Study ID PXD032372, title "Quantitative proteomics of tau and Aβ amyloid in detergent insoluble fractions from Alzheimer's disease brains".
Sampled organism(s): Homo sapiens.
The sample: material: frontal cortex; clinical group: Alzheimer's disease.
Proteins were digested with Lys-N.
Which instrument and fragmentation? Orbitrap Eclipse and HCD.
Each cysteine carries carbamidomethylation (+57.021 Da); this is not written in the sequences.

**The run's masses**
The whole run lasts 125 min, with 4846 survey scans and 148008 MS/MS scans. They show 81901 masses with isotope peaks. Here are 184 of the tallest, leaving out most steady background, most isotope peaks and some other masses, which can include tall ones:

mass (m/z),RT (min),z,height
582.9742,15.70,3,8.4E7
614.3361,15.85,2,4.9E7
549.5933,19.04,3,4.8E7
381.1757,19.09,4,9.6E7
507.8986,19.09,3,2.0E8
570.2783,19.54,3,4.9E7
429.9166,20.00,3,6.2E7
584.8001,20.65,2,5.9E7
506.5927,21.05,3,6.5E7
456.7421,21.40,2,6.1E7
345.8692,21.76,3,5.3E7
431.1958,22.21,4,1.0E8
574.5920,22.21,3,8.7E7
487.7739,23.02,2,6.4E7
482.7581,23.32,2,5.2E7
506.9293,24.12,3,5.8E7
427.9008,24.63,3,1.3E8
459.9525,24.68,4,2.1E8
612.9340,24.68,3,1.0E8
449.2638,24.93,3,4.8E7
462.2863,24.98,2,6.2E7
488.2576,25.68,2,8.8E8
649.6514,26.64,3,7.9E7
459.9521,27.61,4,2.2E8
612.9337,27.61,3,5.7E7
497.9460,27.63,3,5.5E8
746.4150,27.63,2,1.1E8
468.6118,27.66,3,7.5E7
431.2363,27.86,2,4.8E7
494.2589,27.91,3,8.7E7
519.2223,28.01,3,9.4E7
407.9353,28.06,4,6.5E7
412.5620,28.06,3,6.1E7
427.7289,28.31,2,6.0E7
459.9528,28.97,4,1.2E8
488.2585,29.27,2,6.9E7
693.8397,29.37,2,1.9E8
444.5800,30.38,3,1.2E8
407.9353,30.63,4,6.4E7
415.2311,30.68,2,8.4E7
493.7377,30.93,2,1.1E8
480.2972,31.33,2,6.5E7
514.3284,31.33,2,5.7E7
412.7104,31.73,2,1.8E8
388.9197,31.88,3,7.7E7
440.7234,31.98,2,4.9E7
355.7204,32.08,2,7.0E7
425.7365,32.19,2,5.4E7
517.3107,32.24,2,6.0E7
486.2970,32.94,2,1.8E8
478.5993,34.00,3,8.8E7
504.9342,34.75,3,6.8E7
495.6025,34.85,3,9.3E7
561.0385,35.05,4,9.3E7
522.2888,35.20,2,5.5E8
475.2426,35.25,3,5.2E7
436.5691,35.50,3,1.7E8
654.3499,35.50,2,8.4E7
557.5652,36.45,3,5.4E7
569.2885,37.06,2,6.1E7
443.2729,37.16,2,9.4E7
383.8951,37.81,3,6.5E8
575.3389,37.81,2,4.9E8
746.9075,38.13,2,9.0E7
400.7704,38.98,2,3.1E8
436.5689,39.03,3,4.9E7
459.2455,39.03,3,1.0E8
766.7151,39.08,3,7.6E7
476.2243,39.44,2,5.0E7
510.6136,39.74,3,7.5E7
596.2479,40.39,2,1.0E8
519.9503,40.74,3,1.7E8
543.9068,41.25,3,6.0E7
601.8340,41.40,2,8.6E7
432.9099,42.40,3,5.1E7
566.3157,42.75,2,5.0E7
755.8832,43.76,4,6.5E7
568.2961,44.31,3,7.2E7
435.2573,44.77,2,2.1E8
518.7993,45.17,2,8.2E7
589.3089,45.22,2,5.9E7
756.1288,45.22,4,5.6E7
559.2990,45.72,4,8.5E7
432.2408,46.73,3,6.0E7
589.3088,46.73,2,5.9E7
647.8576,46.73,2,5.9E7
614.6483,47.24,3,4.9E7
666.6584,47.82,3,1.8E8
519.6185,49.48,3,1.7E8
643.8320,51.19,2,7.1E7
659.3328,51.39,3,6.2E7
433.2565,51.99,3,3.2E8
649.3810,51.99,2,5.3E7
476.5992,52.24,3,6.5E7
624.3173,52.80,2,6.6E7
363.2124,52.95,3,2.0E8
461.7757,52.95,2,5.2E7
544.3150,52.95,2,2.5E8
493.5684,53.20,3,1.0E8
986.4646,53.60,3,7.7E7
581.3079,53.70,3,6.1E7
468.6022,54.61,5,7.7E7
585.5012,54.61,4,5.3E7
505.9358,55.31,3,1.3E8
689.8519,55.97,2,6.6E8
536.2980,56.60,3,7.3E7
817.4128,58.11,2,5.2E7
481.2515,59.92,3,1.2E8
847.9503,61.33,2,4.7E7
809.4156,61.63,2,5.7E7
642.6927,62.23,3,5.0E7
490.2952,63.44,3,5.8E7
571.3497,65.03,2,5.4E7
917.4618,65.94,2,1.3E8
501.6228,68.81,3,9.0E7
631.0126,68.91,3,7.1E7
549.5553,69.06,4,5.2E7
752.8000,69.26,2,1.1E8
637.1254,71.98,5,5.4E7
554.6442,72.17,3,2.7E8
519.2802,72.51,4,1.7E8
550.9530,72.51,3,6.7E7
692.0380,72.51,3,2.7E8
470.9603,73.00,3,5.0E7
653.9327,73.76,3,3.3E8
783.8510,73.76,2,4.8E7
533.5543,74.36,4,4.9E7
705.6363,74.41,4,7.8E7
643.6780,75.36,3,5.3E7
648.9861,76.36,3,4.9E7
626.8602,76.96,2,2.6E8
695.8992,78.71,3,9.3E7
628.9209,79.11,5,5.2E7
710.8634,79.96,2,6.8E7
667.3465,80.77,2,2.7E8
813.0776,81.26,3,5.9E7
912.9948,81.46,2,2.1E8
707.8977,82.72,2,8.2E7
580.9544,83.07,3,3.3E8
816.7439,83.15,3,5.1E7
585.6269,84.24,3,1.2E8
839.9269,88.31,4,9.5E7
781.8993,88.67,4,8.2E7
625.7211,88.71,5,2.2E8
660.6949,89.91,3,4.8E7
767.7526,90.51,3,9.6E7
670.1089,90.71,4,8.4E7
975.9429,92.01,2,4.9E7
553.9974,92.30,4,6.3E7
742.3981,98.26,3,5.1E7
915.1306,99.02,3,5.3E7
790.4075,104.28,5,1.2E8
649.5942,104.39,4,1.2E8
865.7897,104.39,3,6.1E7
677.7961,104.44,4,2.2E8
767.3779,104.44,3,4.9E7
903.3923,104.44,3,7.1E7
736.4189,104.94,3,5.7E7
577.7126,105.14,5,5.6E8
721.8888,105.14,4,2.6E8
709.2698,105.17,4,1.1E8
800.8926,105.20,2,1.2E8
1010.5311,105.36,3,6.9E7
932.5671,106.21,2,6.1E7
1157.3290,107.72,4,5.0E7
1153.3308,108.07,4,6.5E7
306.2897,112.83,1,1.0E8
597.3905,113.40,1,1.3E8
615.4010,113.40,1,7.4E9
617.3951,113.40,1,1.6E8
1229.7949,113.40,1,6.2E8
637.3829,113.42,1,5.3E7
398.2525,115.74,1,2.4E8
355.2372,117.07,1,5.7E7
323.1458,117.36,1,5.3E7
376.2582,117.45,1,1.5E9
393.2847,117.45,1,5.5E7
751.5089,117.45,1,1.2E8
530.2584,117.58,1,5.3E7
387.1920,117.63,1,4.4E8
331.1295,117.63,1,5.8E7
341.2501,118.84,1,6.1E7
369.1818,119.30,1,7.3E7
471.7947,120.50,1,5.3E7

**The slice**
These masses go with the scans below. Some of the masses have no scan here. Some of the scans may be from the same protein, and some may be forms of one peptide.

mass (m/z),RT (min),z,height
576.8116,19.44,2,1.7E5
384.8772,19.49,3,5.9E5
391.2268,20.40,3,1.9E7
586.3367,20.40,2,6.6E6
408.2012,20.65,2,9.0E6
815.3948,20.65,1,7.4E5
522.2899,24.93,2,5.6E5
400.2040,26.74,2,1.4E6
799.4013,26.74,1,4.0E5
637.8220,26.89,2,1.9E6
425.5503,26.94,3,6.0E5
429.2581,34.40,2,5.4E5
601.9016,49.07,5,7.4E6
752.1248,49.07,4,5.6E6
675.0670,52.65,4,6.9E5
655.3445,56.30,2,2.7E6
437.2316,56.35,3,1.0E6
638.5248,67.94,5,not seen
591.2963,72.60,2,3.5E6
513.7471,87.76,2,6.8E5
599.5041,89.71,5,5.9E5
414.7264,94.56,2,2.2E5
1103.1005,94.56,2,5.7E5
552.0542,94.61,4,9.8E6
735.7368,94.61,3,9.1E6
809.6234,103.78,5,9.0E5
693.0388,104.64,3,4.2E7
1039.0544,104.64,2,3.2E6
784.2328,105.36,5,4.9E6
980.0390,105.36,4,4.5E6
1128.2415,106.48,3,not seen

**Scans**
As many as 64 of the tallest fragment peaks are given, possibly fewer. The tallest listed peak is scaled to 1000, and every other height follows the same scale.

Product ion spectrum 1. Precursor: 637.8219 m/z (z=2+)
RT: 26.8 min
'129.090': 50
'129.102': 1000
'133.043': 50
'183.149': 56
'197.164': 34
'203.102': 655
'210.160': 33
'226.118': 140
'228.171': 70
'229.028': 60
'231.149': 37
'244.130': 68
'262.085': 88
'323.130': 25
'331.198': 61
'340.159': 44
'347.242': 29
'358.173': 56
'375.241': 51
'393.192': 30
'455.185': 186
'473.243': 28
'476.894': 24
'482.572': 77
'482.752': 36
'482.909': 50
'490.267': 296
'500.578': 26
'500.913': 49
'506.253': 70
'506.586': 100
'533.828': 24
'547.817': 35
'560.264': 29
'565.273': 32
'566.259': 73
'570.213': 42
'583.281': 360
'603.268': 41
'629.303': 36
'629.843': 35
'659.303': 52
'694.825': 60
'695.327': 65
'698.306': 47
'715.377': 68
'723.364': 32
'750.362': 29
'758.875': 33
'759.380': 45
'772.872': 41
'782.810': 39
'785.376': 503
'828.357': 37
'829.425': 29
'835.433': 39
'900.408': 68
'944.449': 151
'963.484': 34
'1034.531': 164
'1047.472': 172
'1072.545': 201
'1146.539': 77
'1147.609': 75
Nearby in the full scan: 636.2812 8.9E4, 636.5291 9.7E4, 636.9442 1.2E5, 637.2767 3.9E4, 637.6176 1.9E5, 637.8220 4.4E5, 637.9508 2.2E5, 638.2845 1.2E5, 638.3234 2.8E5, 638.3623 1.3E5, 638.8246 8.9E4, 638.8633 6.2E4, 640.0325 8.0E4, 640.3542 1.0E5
Possible identities: {"KVFDPQNDKPS": "99%"}
Protein: Actin-related protein 2/3 complex subunit 3 (ARPC3, O15145)
Assignments:
- y2+, 203.10
- b2-H2O+, 210.16
- int(PQ), 226.12
- b2+, 228.17
- int(DK), 244.13
- y3+, 331.20
- int(PQN), 340.16
- a3+, 347.24
- int(NDK), 358.17
- b3+, 375.24
- y7++, 393.19
- int(DPQN), 455.19
- b4-NH3+, 473.24
- b4+, 490.27
- y5+, 560.26
- int(PQNDK), 583.28
- prec-NH3++, 629.30
- b6+, 715.38
- y7+, 785.38
- b7+, 829.43
- y8+, 900.41
- b8+, 944.45
- y9+, 1047.47
- b9+, 1072.55
- y10+, 1146.54

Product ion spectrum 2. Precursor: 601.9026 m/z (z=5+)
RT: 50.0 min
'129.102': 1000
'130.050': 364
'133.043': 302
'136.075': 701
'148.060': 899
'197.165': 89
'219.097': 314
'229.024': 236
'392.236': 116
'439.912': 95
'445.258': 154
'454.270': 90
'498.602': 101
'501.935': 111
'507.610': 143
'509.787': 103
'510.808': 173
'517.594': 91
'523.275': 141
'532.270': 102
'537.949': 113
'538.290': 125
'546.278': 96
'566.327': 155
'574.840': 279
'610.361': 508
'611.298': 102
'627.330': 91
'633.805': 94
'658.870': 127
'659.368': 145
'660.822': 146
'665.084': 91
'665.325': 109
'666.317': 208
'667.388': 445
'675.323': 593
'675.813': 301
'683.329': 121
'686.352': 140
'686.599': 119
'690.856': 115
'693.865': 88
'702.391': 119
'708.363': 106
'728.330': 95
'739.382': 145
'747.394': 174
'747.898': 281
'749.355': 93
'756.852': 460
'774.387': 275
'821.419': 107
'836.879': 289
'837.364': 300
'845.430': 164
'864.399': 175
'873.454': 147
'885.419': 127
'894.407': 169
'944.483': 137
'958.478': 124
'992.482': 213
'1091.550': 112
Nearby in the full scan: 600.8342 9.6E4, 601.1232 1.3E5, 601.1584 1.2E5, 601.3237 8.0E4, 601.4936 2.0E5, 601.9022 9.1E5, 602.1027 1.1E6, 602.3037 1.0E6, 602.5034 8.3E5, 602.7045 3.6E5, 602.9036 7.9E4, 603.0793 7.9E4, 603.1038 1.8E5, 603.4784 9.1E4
Possible identities: {"KLTGIKHELQANCYEEVKDRCTLAE": "99%"}
Protein: Cofilin-1 (CFL1, P23528)
Assignments:
- y1-H2O+, 130.05
- imm(C(cam)), 133.04
- imm(Y), 136.08
- y1+, 148.06
- y2+, 219.10
- b12+++, 445.26
- b8++, 454.27
- b13+++, 498.60
- b9++, 510.81
- y9++, 546.28
- b10-NH3++, 566.33
- b10++, 574.84
- b11++, 610.36
- b12-NH3++, 658.87
- b12-NH3++ isotope, 659.37
- y11-H2O++, 666.32
- b12++, 667.39
- y11++, 675.32
- b13++, 747.39
- b13++ isotope, 747.90
- y6+, 749.36
- y12++, 756.85
- y13++, 836.88
- y7+, 864.40
- y8+, 992.48
- y9+, 1091.55

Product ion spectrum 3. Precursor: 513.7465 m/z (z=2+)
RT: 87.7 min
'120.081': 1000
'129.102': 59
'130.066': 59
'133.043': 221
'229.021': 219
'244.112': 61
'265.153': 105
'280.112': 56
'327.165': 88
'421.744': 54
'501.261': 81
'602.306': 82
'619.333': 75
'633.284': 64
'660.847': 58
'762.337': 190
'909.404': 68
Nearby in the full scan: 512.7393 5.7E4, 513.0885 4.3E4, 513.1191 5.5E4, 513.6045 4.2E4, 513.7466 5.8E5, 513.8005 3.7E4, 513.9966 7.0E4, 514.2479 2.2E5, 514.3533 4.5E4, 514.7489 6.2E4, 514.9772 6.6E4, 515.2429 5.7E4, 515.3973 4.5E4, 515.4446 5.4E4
Possible identities: {"KWWTCFV": "99%"}
Protein: Actin-related protein 2/3 complex subunit 3 (ARPC3, O15145)
Assignments:
- imm(F), 120.08
- imm(C(cam)), 133.04
- y2+, 265.15
- b3+, 501.26
- b4+, 602.31
- b5+, 762.34
- b6+, 909.40

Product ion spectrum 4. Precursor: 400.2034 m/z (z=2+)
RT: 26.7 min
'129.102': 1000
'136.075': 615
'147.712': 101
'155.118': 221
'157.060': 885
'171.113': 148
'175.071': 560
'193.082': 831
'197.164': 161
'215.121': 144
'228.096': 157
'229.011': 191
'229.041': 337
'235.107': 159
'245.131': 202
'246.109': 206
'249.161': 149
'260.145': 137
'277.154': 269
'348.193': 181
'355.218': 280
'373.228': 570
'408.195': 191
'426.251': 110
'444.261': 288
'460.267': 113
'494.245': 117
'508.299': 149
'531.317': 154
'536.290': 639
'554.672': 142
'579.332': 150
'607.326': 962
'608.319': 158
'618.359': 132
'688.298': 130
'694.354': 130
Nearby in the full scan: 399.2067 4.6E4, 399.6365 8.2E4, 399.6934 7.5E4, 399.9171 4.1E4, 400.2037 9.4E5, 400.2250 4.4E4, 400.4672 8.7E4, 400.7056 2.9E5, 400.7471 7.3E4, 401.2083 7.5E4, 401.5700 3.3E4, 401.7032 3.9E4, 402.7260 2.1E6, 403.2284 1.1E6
Possible identities: {"KMIYASS": "98%"}
Protein: Cofilin-1 (CFL1, P23528) (or a close relative)
Assignments:
- imm(Y), 136.08
- y2-H2O+, 175.07
- y2+, 193.08
- int(YA), 235.11
- int(MI), 245.13
- y3-H2O+, 246.11
- int(IY-CO), 249.16
- b2+, 260.15
- int(IY), 277.15
- int(IYA), 348.19
- b3-H2O+, 355.22
- b3+, 373.23
- int(MIY), 408.20
- a4+, 508.30
- b4+, 536.29
- a5+, 579.33
- b5+, 607.33
- b6+, 694.35

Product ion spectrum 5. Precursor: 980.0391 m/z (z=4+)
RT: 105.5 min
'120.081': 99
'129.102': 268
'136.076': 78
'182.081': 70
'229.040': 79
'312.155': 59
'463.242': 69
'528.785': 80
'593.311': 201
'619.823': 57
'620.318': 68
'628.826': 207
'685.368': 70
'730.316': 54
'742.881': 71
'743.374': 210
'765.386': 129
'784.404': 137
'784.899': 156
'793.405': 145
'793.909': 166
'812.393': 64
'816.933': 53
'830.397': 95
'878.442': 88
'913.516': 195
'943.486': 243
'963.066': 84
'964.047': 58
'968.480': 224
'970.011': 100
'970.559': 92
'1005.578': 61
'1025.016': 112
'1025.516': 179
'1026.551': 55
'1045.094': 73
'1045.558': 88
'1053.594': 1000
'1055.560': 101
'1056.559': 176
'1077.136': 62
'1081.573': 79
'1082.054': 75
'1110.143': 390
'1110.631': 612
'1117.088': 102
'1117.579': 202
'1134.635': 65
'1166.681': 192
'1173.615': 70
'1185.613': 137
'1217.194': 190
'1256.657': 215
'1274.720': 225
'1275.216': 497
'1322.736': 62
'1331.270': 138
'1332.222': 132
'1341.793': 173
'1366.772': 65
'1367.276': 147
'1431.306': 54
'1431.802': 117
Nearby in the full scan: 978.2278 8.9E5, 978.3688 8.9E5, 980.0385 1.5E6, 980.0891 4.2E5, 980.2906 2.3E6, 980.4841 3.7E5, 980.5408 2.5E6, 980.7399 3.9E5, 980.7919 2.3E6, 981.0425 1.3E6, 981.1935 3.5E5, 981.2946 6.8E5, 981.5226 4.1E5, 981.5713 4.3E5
Possible identities: {"KEGNASGVSLLEALDTILPPTRPTDKPLRLPLQDVY": "90%"}
Protein: Elongation factor 1-alpha 2 (EEF1A2, Q05639)
Assignments:
- imm(Y), 136.08
- y1+, 182.08
- b10-H2O++, 463.24
- b11++, 528.79
- b12++, 593.31
- b13-H2O++, 619.82
- b13-NH3++, 620.32
- b13++, 628.83
- b14++, 685.37
- b15++, 742.88
- b8+, 743.37
- b16-H2O++, 784.40
- b16-NH3++, 784.90
- b16++, 793.41
- b16++ isotope, 793.91
- b9-H2O+, 812.39
- b9+, 830.40
- b10+, 943.49
- y18-NH3++, 1045.09
- b21-NH3++, 1045.56
- y18++, 1053.59
- b11+, 1056.56
- y19++, 1110.14
- y20++, 1166.68
- b12+, 1185.61
- y21++, 1217.19
- b13+, 1256.66
- y22++, 1274.72
- y22++ isotope, 1275.22
- y23-NH3++, 1322.74
- y23++, 1331.27
- y11+, 1341.79
- y24++, 1366.77
- y24++ isotope, 1367.28
- y25++, 1431.31
- y25++ isotope, 1431.80

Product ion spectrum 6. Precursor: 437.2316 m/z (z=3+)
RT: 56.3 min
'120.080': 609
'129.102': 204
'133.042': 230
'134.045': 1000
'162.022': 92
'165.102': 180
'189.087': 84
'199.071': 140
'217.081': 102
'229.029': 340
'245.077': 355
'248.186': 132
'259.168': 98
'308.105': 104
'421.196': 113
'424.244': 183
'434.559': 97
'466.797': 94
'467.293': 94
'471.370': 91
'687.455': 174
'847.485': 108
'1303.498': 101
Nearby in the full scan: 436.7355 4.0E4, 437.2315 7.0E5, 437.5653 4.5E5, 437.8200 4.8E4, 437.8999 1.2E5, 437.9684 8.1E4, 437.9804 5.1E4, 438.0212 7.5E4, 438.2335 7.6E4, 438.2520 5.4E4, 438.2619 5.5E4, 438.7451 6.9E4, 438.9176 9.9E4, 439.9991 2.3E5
Possible identities: {"KKAVLFCLSED": "90%"}
Protein: Cofilin-1 (CFL1, P23528)
Assignments:
- imm(F), 120.08
- b2++, 129.10
- imm(C(cam)), 133.04
- y1+, 134.05
- int(SE-CO), 189.09
- int(SE-H2O), 199.07
- int(SE), 217.08
- y2-H2O+, 245.08
- int(FC), 308.11
- b7++, 424.24
- b6+, 687.46
- b7+, 847.49

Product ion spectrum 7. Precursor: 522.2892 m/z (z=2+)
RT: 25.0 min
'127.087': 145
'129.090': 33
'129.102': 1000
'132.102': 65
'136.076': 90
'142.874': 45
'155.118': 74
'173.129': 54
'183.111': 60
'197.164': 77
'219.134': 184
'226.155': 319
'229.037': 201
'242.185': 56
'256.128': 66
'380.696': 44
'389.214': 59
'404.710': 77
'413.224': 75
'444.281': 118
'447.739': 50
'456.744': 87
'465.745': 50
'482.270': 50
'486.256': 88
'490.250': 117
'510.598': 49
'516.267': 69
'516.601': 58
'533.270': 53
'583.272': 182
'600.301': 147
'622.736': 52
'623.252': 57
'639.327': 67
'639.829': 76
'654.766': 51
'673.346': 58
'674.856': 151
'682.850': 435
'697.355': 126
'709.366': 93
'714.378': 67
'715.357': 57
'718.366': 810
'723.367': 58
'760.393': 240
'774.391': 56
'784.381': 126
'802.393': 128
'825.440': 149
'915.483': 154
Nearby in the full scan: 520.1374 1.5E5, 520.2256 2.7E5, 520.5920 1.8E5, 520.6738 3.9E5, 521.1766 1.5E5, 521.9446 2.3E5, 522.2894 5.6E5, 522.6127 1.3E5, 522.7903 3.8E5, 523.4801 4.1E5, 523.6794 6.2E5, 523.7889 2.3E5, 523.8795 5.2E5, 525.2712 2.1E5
Possible identities: {"KLEDNPKSL": "99%"}
Protein: Elongation factor 1-alpha 2 (EEF1A2, Q05639)
Assignments:
- y1+, 132.10
- y2+, 219.13
- b2+, 242.19
- b7-NH3++, 404.71
- b7++, 413.22
- y4+, 444.28
- b8-H2O++, 447.74
- b8++, 456.74
- b4+, 486.26
- b5-NH3+, 583.27
- b5+, 600.30
- y6+, 673.35
- b6+, 697.36
- y7-H2O+, 784.38
- y7+, 802.39
- b7+, 825.44
- y8+, 915.48

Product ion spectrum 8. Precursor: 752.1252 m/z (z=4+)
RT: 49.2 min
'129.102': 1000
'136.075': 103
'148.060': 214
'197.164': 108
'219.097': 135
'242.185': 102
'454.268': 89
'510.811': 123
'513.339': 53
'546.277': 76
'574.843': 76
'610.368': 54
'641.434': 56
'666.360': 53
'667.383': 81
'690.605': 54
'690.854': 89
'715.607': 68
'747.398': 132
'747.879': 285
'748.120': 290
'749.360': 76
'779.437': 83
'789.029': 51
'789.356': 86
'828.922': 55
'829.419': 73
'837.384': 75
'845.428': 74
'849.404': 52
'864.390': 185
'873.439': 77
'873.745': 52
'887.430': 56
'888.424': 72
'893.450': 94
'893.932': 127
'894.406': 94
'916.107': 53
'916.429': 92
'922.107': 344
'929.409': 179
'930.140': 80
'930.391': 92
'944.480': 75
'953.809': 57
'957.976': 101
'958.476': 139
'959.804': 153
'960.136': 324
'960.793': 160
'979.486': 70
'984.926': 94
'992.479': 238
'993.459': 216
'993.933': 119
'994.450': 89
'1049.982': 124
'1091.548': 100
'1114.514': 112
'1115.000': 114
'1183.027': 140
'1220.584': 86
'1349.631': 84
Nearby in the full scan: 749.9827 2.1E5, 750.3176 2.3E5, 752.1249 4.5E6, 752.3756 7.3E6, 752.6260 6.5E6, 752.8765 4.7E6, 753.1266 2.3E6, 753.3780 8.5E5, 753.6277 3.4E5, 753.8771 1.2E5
Same neutral mass as scan 2, in a different charge state. Recurring here: that scan's b13++, y1+, y2+, y6+, y7+, y8+, y9+ and y9++.
Possible identities: {"KLTGIKHELQANCYEEVKDRCTLAE": "99%"}
Protein: Cofilin-1 (CFL1, P23528)
Assignments:
- imm(Y), 136.08
- y1+, 148.06
- y2+, 219.10
- b2+, 242.19
- b8++, 454.27
- b9++, 510.81
- b5+, 513.34
- y9++, 546.28
- b10++, 574.84
- b11++, 610.37
- b6+, 641.43
- b12++, 667.38
- b13++, 747.40
- prec-NH3++++, 747.88
- y6+, 749.36
- y19+++, 789.03
- y19+++ isotope, 789.36
- b14++, 828.92
- b14++ isotope, 829.42
- y7+, 864.39
- y22+++, 888.42
- b15++, 893.45
- y23+++, 922.11
- y15++, 929.41
- b16++, 957.98
- b16++ isotope, 958.48
- y24+++, 959.80
- y24+++ isotope, 960.14
- y16-NH3++, 984.93
- y8+, 992.48
- y17++, 1049.98
- y9+, 1091.55
- y18++, 1114.51
- y19++, 1183.03
- y10+, 1220.58
- y11+, 1349.63

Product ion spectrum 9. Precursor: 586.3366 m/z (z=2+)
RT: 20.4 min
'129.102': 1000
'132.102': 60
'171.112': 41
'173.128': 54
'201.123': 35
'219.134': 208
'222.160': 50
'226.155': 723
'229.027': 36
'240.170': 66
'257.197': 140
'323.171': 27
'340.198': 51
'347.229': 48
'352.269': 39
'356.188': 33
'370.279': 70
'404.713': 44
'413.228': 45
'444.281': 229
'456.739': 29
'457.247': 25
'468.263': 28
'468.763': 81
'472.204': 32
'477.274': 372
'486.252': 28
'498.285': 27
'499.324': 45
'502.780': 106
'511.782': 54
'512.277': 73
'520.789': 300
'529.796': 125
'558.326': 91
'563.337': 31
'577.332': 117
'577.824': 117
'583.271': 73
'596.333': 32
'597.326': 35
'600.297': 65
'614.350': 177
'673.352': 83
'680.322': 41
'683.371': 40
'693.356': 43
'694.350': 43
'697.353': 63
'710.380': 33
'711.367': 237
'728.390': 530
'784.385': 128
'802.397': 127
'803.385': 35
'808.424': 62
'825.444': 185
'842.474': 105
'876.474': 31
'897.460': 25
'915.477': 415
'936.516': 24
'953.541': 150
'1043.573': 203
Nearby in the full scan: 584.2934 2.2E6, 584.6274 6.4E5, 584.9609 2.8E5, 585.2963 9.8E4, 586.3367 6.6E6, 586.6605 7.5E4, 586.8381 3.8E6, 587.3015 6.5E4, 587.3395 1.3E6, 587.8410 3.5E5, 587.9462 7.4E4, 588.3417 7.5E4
Against scan 7, the neutral mass is about 128.09 Da heavier. Recurring here: scan 7's y1+, y2+, y4+, y6+, y7+ and y8+. Moved by the same mass: scan 7's b2+ to 370.28 (b3+ here), b4+ to 614.35 (b5+ here), b5+ to 728.39 (b6+ here), b6+ to 825.44 (b7+ here), b7+ to 953.54 (b8+ here).
Possible identities: {"KKLEDNPKSL": "99%"}
Protein: Elongation factor 1-alpha 2 (EEF1A2, Q05639)
Assignments:
- y1+, 132.10
- y2-H2O+, 201.12
- y2+, 219.13
- int(PK), 226.16
- b2-NH3+, 240.17
- b2+, 257.20
- int(NPK), 340.20
- y3+, 347.23
- b3-H2O+, 352.27
- b6-NH3++, 356.19
- b3+, 370.28
- b7-NH3++, 404.71
- b7++, 413.23
- y4+, 444.28
- b8-NH3++, 468.76
- int(LEDN), 472.20
- b8++, 477.27
- int(KLED), 486.25
- b4+, 499.32
- b9-H2O++, 511.78
- b9-NH3++, 512.28
- b9++, 520.79
- y5+, 558.33
- prec-H2O++, 577.33
- prec-NH3++, 577.82
- b5-H2O+, 596.33
- b5-NH3+, 597.33
- b5+, 614.35
- y6+, 673.35
- b6-H2O+, 710.38
- b6-NH3+, 711.37
- b6+, 728.39
- y7-H2O+, 784.39
- y7+, 802.40
- b7-NH3+, 808.42
- b7+, 825.44
- y8-H2O+, 897.46
- y8+, 915.48
- b8-NH3+, 936.52
- b8+, 953.54
- y9+, 1043.57

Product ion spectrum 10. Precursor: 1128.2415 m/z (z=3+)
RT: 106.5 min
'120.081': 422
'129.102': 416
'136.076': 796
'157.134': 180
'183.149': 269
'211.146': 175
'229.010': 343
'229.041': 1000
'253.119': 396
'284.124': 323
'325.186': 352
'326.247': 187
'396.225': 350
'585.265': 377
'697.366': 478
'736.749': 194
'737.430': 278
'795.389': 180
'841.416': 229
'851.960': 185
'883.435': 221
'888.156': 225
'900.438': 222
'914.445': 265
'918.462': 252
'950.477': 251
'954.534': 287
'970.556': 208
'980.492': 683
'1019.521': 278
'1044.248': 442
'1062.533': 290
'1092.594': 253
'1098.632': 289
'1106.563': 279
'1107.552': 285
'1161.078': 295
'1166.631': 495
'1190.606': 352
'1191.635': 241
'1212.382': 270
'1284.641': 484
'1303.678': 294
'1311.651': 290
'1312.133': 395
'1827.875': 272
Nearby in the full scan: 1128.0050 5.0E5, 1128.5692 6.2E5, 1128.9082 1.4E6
Possible identities: {"KSQGEKEMYTLGITNFPIPGEPGFPLNAIYA": "60%"}
Protein: Actin-related protein 2/3 complex subunit 3 (ARPC3, O15145), if the peptide is right
Assignments:
- imm(F), 120.08
- imm(Y), 136.08
- y2+, 253.12
- int(PGE), 284.12
- int(PLN), 325.19
- int(PLNA), 396.23
- int(PGEPGF), 585.27
- b16++, 914.45
- b18++, 1019.52
- b21++, 1161.08
- b24++, 1311.65
- b16+, 1827.88

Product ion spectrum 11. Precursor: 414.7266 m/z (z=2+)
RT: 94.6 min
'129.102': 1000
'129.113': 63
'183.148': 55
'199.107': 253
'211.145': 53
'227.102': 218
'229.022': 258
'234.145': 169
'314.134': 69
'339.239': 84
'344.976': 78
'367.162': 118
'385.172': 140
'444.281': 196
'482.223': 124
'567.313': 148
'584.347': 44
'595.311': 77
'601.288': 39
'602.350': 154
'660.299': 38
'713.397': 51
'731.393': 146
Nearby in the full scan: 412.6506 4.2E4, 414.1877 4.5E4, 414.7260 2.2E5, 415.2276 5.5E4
Possible identities: {"PESAPLKS": "99%"}
Protein: Cofilin-1 (CFL1, P23528) (or a close relative)
Assignments:
- int(PL-CO), 183.15
- a2+, 199.11
- int(PL), 211.15
- b2+, 227.10
- y2+, 234.15
- b3+, 314.13
- int(PLK), 339.24
- b4-H2O+, 367.16
- b4+, 385.17
- y4+, 444.28
- b5+, 482.22
- a6+, 567.31
- b6+, 595.31
- y6+, 602.35
- y7+, 731.39

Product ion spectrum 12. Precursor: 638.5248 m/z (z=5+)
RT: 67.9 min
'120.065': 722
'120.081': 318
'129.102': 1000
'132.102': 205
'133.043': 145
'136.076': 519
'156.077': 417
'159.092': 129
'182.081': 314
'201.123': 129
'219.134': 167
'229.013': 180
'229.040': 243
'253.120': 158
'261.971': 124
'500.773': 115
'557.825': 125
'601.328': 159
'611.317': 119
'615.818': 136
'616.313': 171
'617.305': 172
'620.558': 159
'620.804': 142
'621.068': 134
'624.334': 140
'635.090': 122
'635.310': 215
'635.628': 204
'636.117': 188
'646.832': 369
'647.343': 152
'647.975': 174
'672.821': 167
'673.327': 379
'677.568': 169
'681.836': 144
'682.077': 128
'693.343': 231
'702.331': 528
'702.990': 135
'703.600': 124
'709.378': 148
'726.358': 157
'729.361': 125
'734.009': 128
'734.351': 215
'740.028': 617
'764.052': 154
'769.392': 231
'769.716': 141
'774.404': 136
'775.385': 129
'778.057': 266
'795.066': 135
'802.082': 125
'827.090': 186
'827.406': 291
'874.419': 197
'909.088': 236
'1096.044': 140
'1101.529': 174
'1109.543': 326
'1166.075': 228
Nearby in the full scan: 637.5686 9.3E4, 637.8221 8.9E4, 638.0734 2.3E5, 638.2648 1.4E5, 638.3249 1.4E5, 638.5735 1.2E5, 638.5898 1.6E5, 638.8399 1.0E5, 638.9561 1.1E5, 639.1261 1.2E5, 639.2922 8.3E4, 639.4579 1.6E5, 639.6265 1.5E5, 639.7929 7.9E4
Possible identities: no confident match

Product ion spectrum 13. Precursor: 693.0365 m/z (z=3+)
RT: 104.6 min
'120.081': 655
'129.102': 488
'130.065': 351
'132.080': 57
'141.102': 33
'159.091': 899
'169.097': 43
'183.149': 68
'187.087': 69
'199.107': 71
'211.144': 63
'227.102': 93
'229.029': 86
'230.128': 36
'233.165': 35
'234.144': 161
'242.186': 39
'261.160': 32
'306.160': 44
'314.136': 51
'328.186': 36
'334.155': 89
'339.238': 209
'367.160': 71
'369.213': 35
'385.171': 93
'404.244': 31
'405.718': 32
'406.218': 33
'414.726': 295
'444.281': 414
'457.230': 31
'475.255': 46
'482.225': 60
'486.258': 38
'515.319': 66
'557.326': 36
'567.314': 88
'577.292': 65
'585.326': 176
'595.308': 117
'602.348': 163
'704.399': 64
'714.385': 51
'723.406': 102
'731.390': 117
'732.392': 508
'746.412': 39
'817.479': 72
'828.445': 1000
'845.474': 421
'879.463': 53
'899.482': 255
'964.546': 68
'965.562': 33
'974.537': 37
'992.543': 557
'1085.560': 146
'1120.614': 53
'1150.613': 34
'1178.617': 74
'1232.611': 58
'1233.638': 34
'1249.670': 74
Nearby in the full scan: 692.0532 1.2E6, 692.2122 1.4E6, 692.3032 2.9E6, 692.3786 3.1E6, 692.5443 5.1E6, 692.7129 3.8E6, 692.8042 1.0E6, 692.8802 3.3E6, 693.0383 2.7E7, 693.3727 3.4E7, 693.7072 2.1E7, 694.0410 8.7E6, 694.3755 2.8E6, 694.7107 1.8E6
Relative to scan 11, the neutral mass is about 1248.65 Da heavier. Shared peaks include that scan's y2+, y4+, y6+ and y7+.
Possible identities: {"KEDLVFIFWAPESAPLKS": "99%"}
Protein: Cofilin-1 (CFL1, P23528) (or a close relative)
Assignments:
- imm(F), 120.08
- int(AP-CO), 141.10
- imm(W), 159.09
- int(AP), 169.10
- int(PL-CO), 183.15
- b3++, 187.09
- int(PE-CO), 199.11
- int(PL), 211.14
- int(PE), 227.10
- int(FI-CO), 233.17
- y2+, 234.14
- int(LK), 242.19
- int(FI), 261.16
- int(FW-CO), 306.16
- int(PES), 314.14
- int(DLV), 328.19
- int(FW), 334.16
- int(PLK), 339.24
- int(SAPL), 369.21
- int(APES), 385.17
- y8-H2O++, 405.72
- y8-NH3++, 406.22
- y8++, 414.73
- y4+, 444.28
- int(EDLV), 457.23
- int(DLVF), 475.26
- int(PESAP), 482.23
- b4+, 486.26
- y5+, 515.32
- a5+, 557.33
- b5-H2O+, 567.31
- b5+, 585.33
- int(PESAPL), 595.31
- y6+, 602.35
- a6+, 704.40
- b6-H2O+, 714.39
- y7+, 731.39
- b6+, 732.39
- a7+, 817.48
- y8+, 828.45
- b7+, 845.47
- y9+, 899.48
- a8+, 964.55
- b8-H2O+, 974.54
- b8+, 992.54
- y10+, 1085.56
- b9+, 1178.62
- b10+, 1249.67

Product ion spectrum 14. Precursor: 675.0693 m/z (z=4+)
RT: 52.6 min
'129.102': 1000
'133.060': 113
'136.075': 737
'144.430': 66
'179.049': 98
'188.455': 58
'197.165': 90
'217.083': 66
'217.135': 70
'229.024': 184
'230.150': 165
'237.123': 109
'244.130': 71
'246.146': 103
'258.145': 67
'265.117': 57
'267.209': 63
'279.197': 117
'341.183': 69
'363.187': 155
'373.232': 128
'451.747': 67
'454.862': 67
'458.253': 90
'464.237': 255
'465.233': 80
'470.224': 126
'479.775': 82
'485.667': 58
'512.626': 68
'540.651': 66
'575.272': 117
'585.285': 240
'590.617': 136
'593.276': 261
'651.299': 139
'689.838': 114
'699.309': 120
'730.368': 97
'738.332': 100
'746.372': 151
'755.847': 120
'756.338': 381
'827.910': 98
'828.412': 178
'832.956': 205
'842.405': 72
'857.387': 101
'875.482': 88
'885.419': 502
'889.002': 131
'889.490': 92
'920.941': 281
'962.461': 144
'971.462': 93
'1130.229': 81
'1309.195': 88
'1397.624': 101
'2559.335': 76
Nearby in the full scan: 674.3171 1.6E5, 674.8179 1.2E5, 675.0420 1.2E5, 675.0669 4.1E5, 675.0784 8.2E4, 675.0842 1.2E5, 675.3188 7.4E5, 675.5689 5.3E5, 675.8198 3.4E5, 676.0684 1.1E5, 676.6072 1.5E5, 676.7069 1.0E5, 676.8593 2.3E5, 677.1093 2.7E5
Possible identities: {"KMLPDKDCRYALYDATYETKES": "90%"}
Protein: Cofilin-1 (CFL1, P23528)
Assignments:
- imm(Y), 136.08
- y2-H2O+, 217.08
- int(TK), 230.15
- int(TY-CO), 237.12
- int(DK), 244.13
- int(KE), 258.15
- int(TY), 265.12
- int(PDK), 341.18
- y3+, 363.19
- b3+, 373.23
- y4+, 464.24
- y5-H2O+, 575.27
- b14+++, 590.62
- y5+, 593.28
- y11-H2O++, 651.30
- b11++, 689.84
- y6-H2O+, 738.33
- b12++, 746.37
- y6+, 756.34
- b13++, 827.91
- b13++ isotope, 828.41
- y7+, 857.39
- b14++, 885.42
- b15++, 920.94
- b16-H2O++, 962.46
- b16++, 971.46

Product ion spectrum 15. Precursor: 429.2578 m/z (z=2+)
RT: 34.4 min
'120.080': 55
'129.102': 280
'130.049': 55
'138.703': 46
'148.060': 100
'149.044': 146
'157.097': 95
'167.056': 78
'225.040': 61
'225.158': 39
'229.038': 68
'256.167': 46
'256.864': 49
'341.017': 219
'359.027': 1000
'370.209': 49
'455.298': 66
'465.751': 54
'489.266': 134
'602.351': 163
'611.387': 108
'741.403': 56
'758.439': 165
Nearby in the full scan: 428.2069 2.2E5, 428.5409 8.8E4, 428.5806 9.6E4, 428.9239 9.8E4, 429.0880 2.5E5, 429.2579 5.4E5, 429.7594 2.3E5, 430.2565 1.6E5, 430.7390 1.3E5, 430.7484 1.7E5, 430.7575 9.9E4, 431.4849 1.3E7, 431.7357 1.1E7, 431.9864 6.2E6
Possible identities: {"VGVIKNVE": "99%"}
Protein: Elongation factor 1-alpha 2 (EEF1A2, Q05639)
Assignments:
- a2+, 129.10
- y1-H2O+, 130.05
- y1+, 148.06
- b2+, 157.10
- b3+, 256.17
- int(VIKN), 455.30
- y4+, 489.27
- y5+, 602.35
- b6+, 611.39
- y7+, 758.44

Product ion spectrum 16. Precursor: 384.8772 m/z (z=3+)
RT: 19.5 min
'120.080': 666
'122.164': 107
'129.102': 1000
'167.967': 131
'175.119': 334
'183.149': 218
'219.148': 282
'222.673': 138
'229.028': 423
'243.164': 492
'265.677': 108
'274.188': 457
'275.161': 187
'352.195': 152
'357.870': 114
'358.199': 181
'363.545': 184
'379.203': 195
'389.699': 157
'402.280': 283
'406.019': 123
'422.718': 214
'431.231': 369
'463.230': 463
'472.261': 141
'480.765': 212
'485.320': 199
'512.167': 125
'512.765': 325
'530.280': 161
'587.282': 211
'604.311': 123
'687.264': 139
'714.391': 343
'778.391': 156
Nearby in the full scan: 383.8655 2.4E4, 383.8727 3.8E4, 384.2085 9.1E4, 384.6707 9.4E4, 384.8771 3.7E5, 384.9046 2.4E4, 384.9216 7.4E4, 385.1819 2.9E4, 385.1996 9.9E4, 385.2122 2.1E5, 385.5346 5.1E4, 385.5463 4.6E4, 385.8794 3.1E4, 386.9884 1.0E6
Possible identities: {"KVFNDM[Oxidation]KVR": "99%"}
Protein: Cofilin-1 (CFL1, P23528) (or a close relative)
Assignments:
- imm(F), 120.08
- y1+, 175.12
- y4-CH4SO++, 243.16
- y2+, 274.19
- y4++, 275.16
- prec-CH4SO+++, 363.55
- prec-NH3+++, 379.20
- y6++, 389.70
- y3+, 402.28
- y7-CH4SO++, 431.23
- y7++, 463.23
- b4-NH3+, 472.26
- y8-CH4SO++, 480.77
- y4-CH4SO+, 485.32
- y8++, 512.77
- b5-NH3+, 587.28
- b5+, 604.31
- y6-CH4SO+, 714.39
- y6+, 778.39

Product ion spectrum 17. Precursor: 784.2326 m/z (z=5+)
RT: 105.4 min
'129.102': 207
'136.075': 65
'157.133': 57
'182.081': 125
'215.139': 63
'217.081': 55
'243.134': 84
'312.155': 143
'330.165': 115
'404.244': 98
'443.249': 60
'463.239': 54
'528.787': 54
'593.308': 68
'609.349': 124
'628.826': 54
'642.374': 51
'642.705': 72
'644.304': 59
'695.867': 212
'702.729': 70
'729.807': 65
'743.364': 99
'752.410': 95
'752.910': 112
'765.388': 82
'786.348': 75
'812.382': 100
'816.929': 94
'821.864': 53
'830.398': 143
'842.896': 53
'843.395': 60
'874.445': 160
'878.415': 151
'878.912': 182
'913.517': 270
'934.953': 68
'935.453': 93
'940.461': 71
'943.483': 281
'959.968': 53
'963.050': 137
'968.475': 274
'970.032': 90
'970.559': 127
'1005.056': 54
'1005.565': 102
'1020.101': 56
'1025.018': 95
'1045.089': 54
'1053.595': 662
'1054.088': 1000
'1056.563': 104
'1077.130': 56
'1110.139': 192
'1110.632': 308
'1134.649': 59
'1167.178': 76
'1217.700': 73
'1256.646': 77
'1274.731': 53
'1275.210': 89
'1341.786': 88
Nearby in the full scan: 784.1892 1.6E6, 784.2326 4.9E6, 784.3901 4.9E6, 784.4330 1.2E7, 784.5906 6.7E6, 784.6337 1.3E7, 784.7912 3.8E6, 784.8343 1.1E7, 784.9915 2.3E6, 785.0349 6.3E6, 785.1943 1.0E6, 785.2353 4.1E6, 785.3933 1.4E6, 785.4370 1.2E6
Same neutral mass as scan 5, at another charge and at about the same time. The peaks in common include scan 5's b11++, b12++, b13+, b13++, y1+, y11+, y18++ and y19++.
Possible identities: {"KEGNASGVSLLEALDTILPPTRPTDKPLRLPLQDVY": "90%"}
Protein: Elongation factor 1-alpha 2 (EEF1A2, Q05639)
Assignments:
- imm(Y), 136.08
- y1+, 182.08
- int(TI), 215.14
- int(DT), 217.08
- int(LE), 243.13
- int(LDT-H2O), 312.16
- int(LDT), 330.17
- int(SLLE), 443.25
- b10-H2O++, 463.24
- b11++, 528.79
- b12++, 593.31
- b13++, 628.83
- b7+, 644.30
- y18+++, 702.73
- b8+, 743.36
- b9-H2O+, 812.38
- b9+, 830.40
- b10+, 943.48
- y17++, 1005.06
- y17++ isotope, 1005.57
- y18++, 1053.60
- y18++ isotope, 1054.09
- b11+, 1056.56
- y19++, 1110.14
- y19++ isotope, 1110.63
- b13+, 1256.65
- y11+, 1341.79

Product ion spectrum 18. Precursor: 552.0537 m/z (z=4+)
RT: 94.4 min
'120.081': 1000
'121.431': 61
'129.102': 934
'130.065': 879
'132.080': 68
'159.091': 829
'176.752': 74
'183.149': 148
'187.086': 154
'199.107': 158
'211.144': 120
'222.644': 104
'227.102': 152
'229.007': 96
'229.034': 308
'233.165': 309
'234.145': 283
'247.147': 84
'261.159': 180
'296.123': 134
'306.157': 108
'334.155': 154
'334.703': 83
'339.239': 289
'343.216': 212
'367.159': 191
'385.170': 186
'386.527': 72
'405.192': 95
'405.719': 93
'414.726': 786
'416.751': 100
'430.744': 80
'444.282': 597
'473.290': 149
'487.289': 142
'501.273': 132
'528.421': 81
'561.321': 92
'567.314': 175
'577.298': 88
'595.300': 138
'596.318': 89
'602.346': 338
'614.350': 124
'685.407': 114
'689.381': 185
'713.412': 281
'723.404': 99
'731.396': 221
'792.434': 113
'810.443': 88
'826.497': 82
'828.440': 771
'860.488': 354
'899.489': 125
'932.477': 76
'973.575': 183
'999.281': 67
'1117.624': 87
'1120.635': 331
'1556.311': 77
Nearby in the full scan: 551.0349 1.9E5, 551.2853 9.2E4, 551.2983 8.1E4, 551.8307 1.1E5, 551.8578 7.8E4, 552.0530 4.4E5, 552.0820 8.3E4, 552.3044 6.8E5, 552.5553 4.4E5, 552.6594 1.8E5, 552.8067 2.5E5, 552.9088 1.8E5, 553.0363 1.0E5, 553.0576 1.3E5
Against scan 13, this peptide measures about 128.10 Da heavier. Recurring here: that scan's y2+, y4+, y6+, y7+, y8+, y8++ and y9+. Moved by the same mass: that scan's b4+ to 614.35 (b5+ here), b5+ to 713.41 (b6+ here), b6+ to 860.49 (b7+ here), b7+ to 973.58 (b8+ here), b8+ to 1120.64 (b9+ here).
Possible identities: {"KKEDLVFIFWAPESAPLKS": "99%"}
Protein: Cofilin-1 (CFL1, P23528) (or a close relative)
Assignments:
- imm(F), 120.08
- b2++, 129.10
- imm(W), 159.09
- int(PL-CO), 183.15
- int(PE-CO), 199.11
- int(PL), 211.14
- y4++, 222.64
- int(PE), 227.10
- int(FI-CO), 233.17
- y2+, 234.15
- int(FI), 261.16
- int(FW), 334.16
- int(PLK), 339.24
- int(APES), 385.17
- int(FWA), 405.19
- y8-H2O++, 405.72
- y8++, 414.73
- b7++, 430.74
- y4+, 444.28
- b8++, 487.29
- b4+, 501.27
- y6+, 602.35
- b5+, 614.35
- b11++, 689.38
- b6+, 713.41
- y7+, 731.40
- y8-H2O+, 810.44
- y8+, 828.44
- b7+, 860.49
- y9+, 899.49
- b8+, 973.58
- b9+, 1120.64

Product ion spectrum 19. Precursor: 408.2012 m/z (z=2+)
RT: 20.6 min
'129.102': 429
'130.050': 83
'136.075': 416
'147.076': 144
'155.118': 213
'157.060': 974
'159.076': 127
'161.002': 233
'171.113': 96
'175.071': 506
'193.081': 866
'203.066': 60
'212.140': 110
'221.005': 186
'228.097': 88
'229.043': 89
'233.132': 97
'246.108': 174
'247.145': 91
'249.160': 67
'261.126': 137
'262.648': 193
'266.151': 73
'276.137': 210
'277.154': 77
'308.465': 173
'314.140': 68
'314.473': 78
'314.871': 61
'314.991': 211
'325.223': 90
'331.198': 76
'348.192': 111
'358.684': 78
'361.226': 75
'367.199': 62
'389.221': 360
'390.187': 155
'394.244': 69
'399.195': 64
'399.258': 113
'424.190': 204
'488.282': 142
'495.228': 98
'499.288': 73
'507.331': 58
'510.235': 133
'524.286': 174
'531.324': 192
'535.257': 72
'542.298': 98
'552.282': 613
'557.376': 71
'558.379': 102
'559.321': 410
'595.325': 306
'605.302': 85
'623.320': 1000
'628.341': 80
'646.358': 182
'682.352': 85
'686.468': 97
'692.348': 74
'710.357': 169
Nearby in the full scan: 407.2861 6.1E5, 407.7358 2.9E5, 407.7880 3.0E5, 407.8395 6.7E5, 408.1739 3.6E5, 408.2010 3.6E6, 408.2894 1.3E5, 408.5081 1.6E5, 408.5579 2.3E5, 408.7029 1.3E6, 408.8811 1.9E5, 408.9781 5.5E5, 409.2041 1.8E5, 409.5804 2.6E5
Relative to scan 4, this peptide measures about 16.00 Da heavier. Recurring here: scan 4's y2+. Shifted by that mass: that scan's b2+ to 276.14, b3+ to 389.22, b4+ to 552.28, b5+ to 623.32, b6+ to 710.36.
Possible identities: {"KM[Oxidation]IYASS": "99%"}
Protein: Cofilin-1 (CFL1, P23528) (or a close relative)
Assignments:
- imm(Y), 136.08
- y2-H2O+, 175.07
- y2+, 193.08
- b2-CH4SO+, 212.14
- y3-H2O+, 246.11
- b2+, 276.14
- b3-CH4SO+, 325.22
- int(IYA), 348.19
- a3+, 361.23
- b3+, 389.22
- prec-H2O++, 399.20
- int(M[Oxidation]IY), 424.19
- b4-CH4SO+, 488.28
- int(M[Oxidation]IYA), 495.23
- a4+, 524.29
- b4-NH3+, 535.26
- b4+, 552.28
- b5-CH4SO+, 559.32
- a5+, 595.33
- b5+, 623.32
- b6-CH4SO+, 646.36
- a6+, 682.35
- b6-H2O+, 692.35
- b6+, 710.36

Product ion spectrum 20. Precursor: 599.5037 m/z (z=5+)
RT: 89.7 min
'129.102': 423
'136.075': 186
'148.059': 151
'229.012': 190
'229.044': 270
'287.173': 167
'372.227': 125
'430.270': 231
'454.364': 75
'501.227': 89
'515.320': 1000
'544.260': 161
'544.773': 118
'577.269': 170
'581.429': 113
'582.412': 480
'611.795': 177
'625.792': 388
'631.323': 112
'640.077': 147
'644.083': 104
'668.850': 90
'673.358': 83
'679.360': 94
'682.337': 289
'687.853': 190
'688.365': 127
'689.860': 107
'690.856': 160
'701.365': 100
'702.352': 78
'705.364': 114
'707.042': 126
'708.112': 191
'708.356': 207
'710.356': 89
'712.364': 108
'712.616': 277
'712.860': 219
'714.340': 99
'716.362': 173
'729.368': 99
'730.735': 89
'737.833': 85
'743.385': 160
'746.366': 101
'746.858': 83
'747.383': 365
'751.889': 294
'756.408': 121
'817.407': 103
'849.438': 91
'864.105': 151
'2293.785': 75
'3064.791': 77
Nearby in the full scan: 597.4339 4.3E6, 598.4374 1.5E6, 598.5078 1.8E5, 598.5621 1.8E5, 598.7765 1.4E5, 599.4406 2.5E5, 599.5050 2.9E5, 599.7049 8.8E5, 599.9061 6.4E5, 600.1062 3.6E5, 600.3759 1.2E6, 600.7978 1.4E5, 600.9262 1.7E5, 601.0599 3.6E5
Possible identities: {"KQEDEVMRAYLQQLRQETGLRLCE": "90%"}
Protein: Actin-related protein 2/3 complex subunit 3 (ARPC3, O15145)
Assignments:
- imm(Y), 136.08
- y1+, 148.06
- b4+, 501.23
- b9++, 544.26
- y4+, 577.27
- b10++, 625.79
- y10++, 631.32
- y11-NH3++, 679.36
- b11++, 682.34
- y11++, 687.85
- y6-H2O+, 729.37
- y12-NH3++, 743.39
- b12++, 746.37
- y6+, 747.38
- y12++, 751.89

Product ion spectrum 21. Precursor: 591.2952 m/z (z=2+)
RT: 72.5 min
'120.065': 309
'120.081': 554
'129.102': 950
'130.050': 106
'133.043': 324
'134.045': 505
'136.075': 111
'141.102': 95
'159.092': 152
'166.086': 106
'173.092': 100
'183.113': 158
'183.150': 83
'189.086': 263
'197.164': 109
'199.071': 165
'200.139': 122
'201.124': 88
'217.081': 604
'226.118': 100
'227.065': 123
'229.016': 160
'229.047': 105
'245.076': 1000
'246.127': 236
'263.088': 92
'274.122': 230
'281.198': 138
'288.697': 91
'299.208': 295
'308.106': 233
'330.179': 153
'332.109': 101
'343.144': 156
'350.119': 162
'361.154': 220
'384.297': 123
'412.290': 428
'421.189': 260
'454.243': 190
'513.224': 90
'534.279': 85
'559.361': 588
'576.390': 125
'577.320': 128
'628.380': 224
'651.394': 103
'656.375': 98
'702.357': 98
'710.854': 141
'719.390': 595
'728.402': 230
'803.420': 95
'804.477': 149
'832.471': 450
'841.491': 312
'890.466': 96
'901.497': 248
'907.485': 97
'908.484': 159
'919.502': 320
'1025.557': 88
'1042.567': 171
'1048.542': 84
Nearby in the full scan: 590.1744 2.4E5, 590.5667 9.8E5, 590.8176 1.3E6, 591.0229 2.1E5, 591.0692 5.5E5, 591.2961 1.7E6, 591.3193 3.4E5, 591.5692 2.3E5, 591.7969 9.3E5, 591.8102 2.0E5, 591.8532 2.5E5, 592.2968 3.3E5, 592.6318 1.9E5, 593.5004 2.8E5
Against scan 6, the neutral mass is about 128.10 Da lighter. Recurring here: scan 6's y1+. Shifted by that mass: that scan's b6+ to 559.36 (b5+ here), b7+ to 719.39 (b6+ here).
Possible identities: {"KAVLFCLSED": "99%"}
Protein: Cofilin-1 (CFL1, P23528)
Assignments:
- imm(F), 120.08
- imm(C(cam)), 133.04
- y1+, 134.05
- b2-NH3+, 183.11
- int(SE-CO), 189.09
- int(SE-H2O), 199.07
- b2+, 200.14
- int(LS), 201.12
- int(SE), 217.08
- y2-H2O+, 245.08
- int(CL-CO), 246.13
- y2+, 263.09
- int(CL), 274.12
- b3-H2O+, 281.20
- b3+, 299.21
- int(FC), 308.11
- y3-H2O+, 332.11
- int(CLS-H2O), 343.14
- y3+, 350.12
- int(CLS), 361.15
- a4+, 384.30
- b4+, 412.29
- int(LFC), 421.19
- b5+, 559.36
- b6-NH3+, 702.36
- b6+, 719.39
- a7+, 804.48
- b7+, 832.47
- b8-H2O+, 901.50
- b8+, 919.50
- b9+, 1048.54

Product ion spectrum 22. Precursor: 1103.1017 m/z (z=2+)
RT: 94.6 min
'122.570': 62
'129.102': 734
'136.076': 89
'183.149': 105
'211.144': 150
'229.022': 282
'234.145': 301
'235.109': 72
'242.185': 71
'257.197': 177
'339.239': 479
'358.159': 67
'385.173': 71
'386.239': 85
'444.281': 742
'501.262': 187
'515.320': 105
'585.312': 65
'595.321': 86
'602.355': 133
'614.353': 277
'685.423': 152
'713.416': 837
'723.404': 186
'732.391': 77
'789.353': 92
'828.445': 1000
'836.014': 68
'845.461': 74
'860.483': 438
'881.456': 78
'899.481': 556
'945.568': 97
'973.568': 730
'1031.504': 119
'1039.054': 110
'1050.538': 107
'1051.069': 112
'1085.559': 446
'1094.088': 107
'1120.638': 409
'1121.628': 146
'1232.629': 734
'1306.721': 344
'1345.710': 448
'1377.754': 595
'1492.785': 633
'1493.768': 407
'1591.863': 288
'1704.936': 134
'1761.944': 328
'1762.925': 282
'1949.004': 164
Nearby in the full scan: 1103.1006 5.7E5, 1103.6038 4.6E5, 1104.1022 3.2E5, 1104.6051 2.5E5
The same neutral mass as scan 18, in a different charge state and at about the same time. Shared peaks include that scan's b7+, b8+, b9+, y2+, y4+, y6+, y8+ and y9+.
Possible identities: {"KKEDLVFIFWAPESAPLKS": "99%"}
Protein: Cofilin-1 (CFL1, P23528) (or a close relative)
Assignments:
- int(PL-CO), 183.15
- int(PL), 211.14
- y2+, 234.15
- int(LK), 242.19
- b2+, 257.20
- int(PLK), 339.24
- int(EDL), 358.16
- int(APES), 385.17
- b3+, 386.24
- y4+, 444.28
- b4+, 501.26
- y5+, 515.32
- y6+, 602.36
- b5+, 614.35
- a6+, 685.42
- b6+, 713.42
- y8+, 828.45
- b7+, 860.48
- b15++, 881.46
- y9+, 899.48
- b8+, 973.57
- y18++, 1039.05
- y10+, 1085.56
- prec-H2O++, 1094.09
- b9+, 1120.64
- y11+, 1232.63
- b10+, 1306.72
- y12+, 1345.71
- b11+, 1377.75
- y13+, 1492.79
- y14+, 1591.86
- y15+, 1704.94
- y17+, 1949.00

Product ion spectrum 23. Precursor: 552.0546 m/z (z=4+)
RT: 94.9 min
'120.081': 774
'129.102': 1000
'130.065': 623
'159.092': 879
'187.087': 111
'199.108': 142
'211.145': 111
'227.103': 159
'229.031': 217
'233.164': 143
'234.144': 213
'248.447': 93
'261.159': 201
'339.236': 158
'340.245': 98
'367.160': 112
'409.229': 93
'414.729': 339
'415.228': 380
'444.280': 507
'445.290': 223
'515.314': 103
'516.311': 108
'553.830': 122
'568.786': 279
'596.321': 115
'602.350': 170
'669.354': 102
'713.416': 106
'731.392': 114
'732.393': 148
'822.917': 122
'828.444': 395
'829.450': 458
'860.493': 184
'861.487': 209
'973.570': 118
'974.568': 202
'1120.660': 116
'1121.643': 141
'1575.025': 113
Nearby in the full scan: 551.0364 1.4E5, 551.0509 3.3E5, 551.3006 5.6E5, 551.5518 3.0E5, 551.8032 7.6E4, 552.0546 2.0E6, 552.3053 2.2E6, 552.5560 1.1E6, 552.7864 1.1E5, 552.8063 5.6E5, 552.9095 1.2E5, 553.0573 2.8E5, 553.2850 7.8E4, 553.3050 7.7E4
Same neutral mass as scan 22, in a different charge state and at about the same time. The peaks in common include that scan's b6+, b7+, b8+, y2+, y4+, y5+, y6+ and y8+.
Possible identities: {"KKEDLVFIFWAPESAPLKS": "99%"}
Protein: Cofilin-1 (CFL1, P23528) (or a close relative)
Assignments:
- imm(F), 120.08
- b2++, 129.10
- imm(W), 159.09
- int(PE-CO), 199.11
- int(PL), 211.15
- int(PE), 227.10
- int(FI-CO), 233.16
- y2+, 234.14
- int(FI), 261.16
- int(PLK), 339.24
- y8++, 414.73
- y4+, 444.28
- y5+, 515.31
- y6+, 602.35
- b6+, 713.42
- y7+, 731.39
- y8+, 828.44
- b7+, 860.49
- b8+, 973.57

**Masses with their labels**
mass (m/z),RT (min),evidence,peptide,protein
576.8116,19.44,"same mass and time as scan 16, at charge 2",KVFNDM[Oxidation]KVR,CFL1 (or a close relative)
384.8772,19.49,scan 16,KVFNDM[Oxidation]KVR,CFL1 (or a close relative)
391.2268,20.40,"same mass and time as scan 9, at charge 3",KKLEDNPKSL,EEF1A2
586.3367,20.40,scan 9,KKLEDNPKSL,EEF1A2
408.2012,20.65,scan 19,KM[Oxidation]IYASS,CFL1 (or a close relative)
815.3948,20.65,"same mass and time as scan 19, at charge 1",KM[Oxidation]IYASS,CFL1 (or a close relative)
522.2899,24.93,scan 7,KLEDNPKSL,EEF1A2
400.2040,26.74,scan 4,KMIYASS,CFL1 (or a close relative)
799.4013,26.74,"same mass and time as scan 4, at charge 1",KMIYASS,CFL1 (or a close relative)
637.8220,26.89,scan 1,KVFDPQNDKPS,ARPC3
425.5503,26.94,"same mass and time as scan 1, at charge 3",KVFDPQNDKPS,ARPC3
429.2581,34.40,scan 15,VGVIKNVE,EEF1A2
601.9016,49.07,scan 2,KLTGIKHELQANCYEEVKDRCTLAE,CFL1
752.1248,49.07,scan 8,KLTGIKHELQANCYEEVKDRCTLAE,CFL1
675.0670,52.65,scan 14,KMLPDKDCRYALYDATYETKES,CFL1
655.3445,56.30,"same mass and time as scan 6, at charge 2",KKAVLFCLSED,CFL1
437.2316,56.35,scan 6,KKAVLFCLSED,CFL1
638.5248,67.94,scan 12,unknown,-
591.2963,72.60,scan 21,KAVLFCLSED,CFL1
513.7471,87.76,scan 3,KWWTCFV,ARPC3
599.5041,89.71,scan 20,KQEDEVMRAYLQQLRQETGLRLCE,ARPC3
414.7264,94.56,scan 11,PESAPLKS,CFL1 (or a close relative)
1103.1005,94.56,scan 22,KKEDLVFIFWAPESAPLKS,CFL1 (or a close relative)
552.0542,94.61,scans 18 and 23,KKEDLVFIFWAPESAPLKS,CFL1 (or a close relative)
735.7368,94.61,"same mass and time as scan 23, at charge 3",KKEDLVFIFWAPESAPLKS,CFL1 (or a close relative)
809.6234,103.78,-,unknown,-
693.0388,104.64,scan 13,KEDLVFIFWAPESAPLKS,CFL1 (or a close relative)
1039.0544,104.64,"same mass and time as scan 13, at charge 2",KEDLVFIFWAPESAPLKS,CFL1 (or a close relative)
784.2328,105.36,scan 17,KEGNASGVSLLEALDTILPPTRPTDKPLRLPLQDVY,EEF1A2
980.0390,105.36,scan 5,KEGNASGVSLLEALDTILPPTRPTDKPLRLPLQDVY,EEF1A2
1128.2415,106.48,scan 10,KSQGEKEMYTLGITNFPIPGEPGFPLNAIYA (uncertain),"ARPC3, if the peptide is right"

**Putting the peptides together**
- Scans 1, 3 and 20: 3 peptides of Actin-related protein 2/3 complex subunit 3 (ARPC3, O15145). These scans cover residues 123-164 of its 178 residues. Scan 10 may belong here too.
- Scans 2, 4, 6, 8, 11, 13, 14, 16, 18, 19, 21, 22 and 23: 9 peptides of Cofilin-1 (CFL1, P23528). These scans cover residues 13-21, 33-43, 73-120 and 127-151 of its 166 residues. 5 of the peptides could also come from a close relative.
- Scans 5, 7, 9, 15 and 17: 4 peptides of Elongation factor 1-alpha 2 (EEF1A2, Q05639). These scans cover residues 219-254, 385-394 and 435-442 of its 463 residues.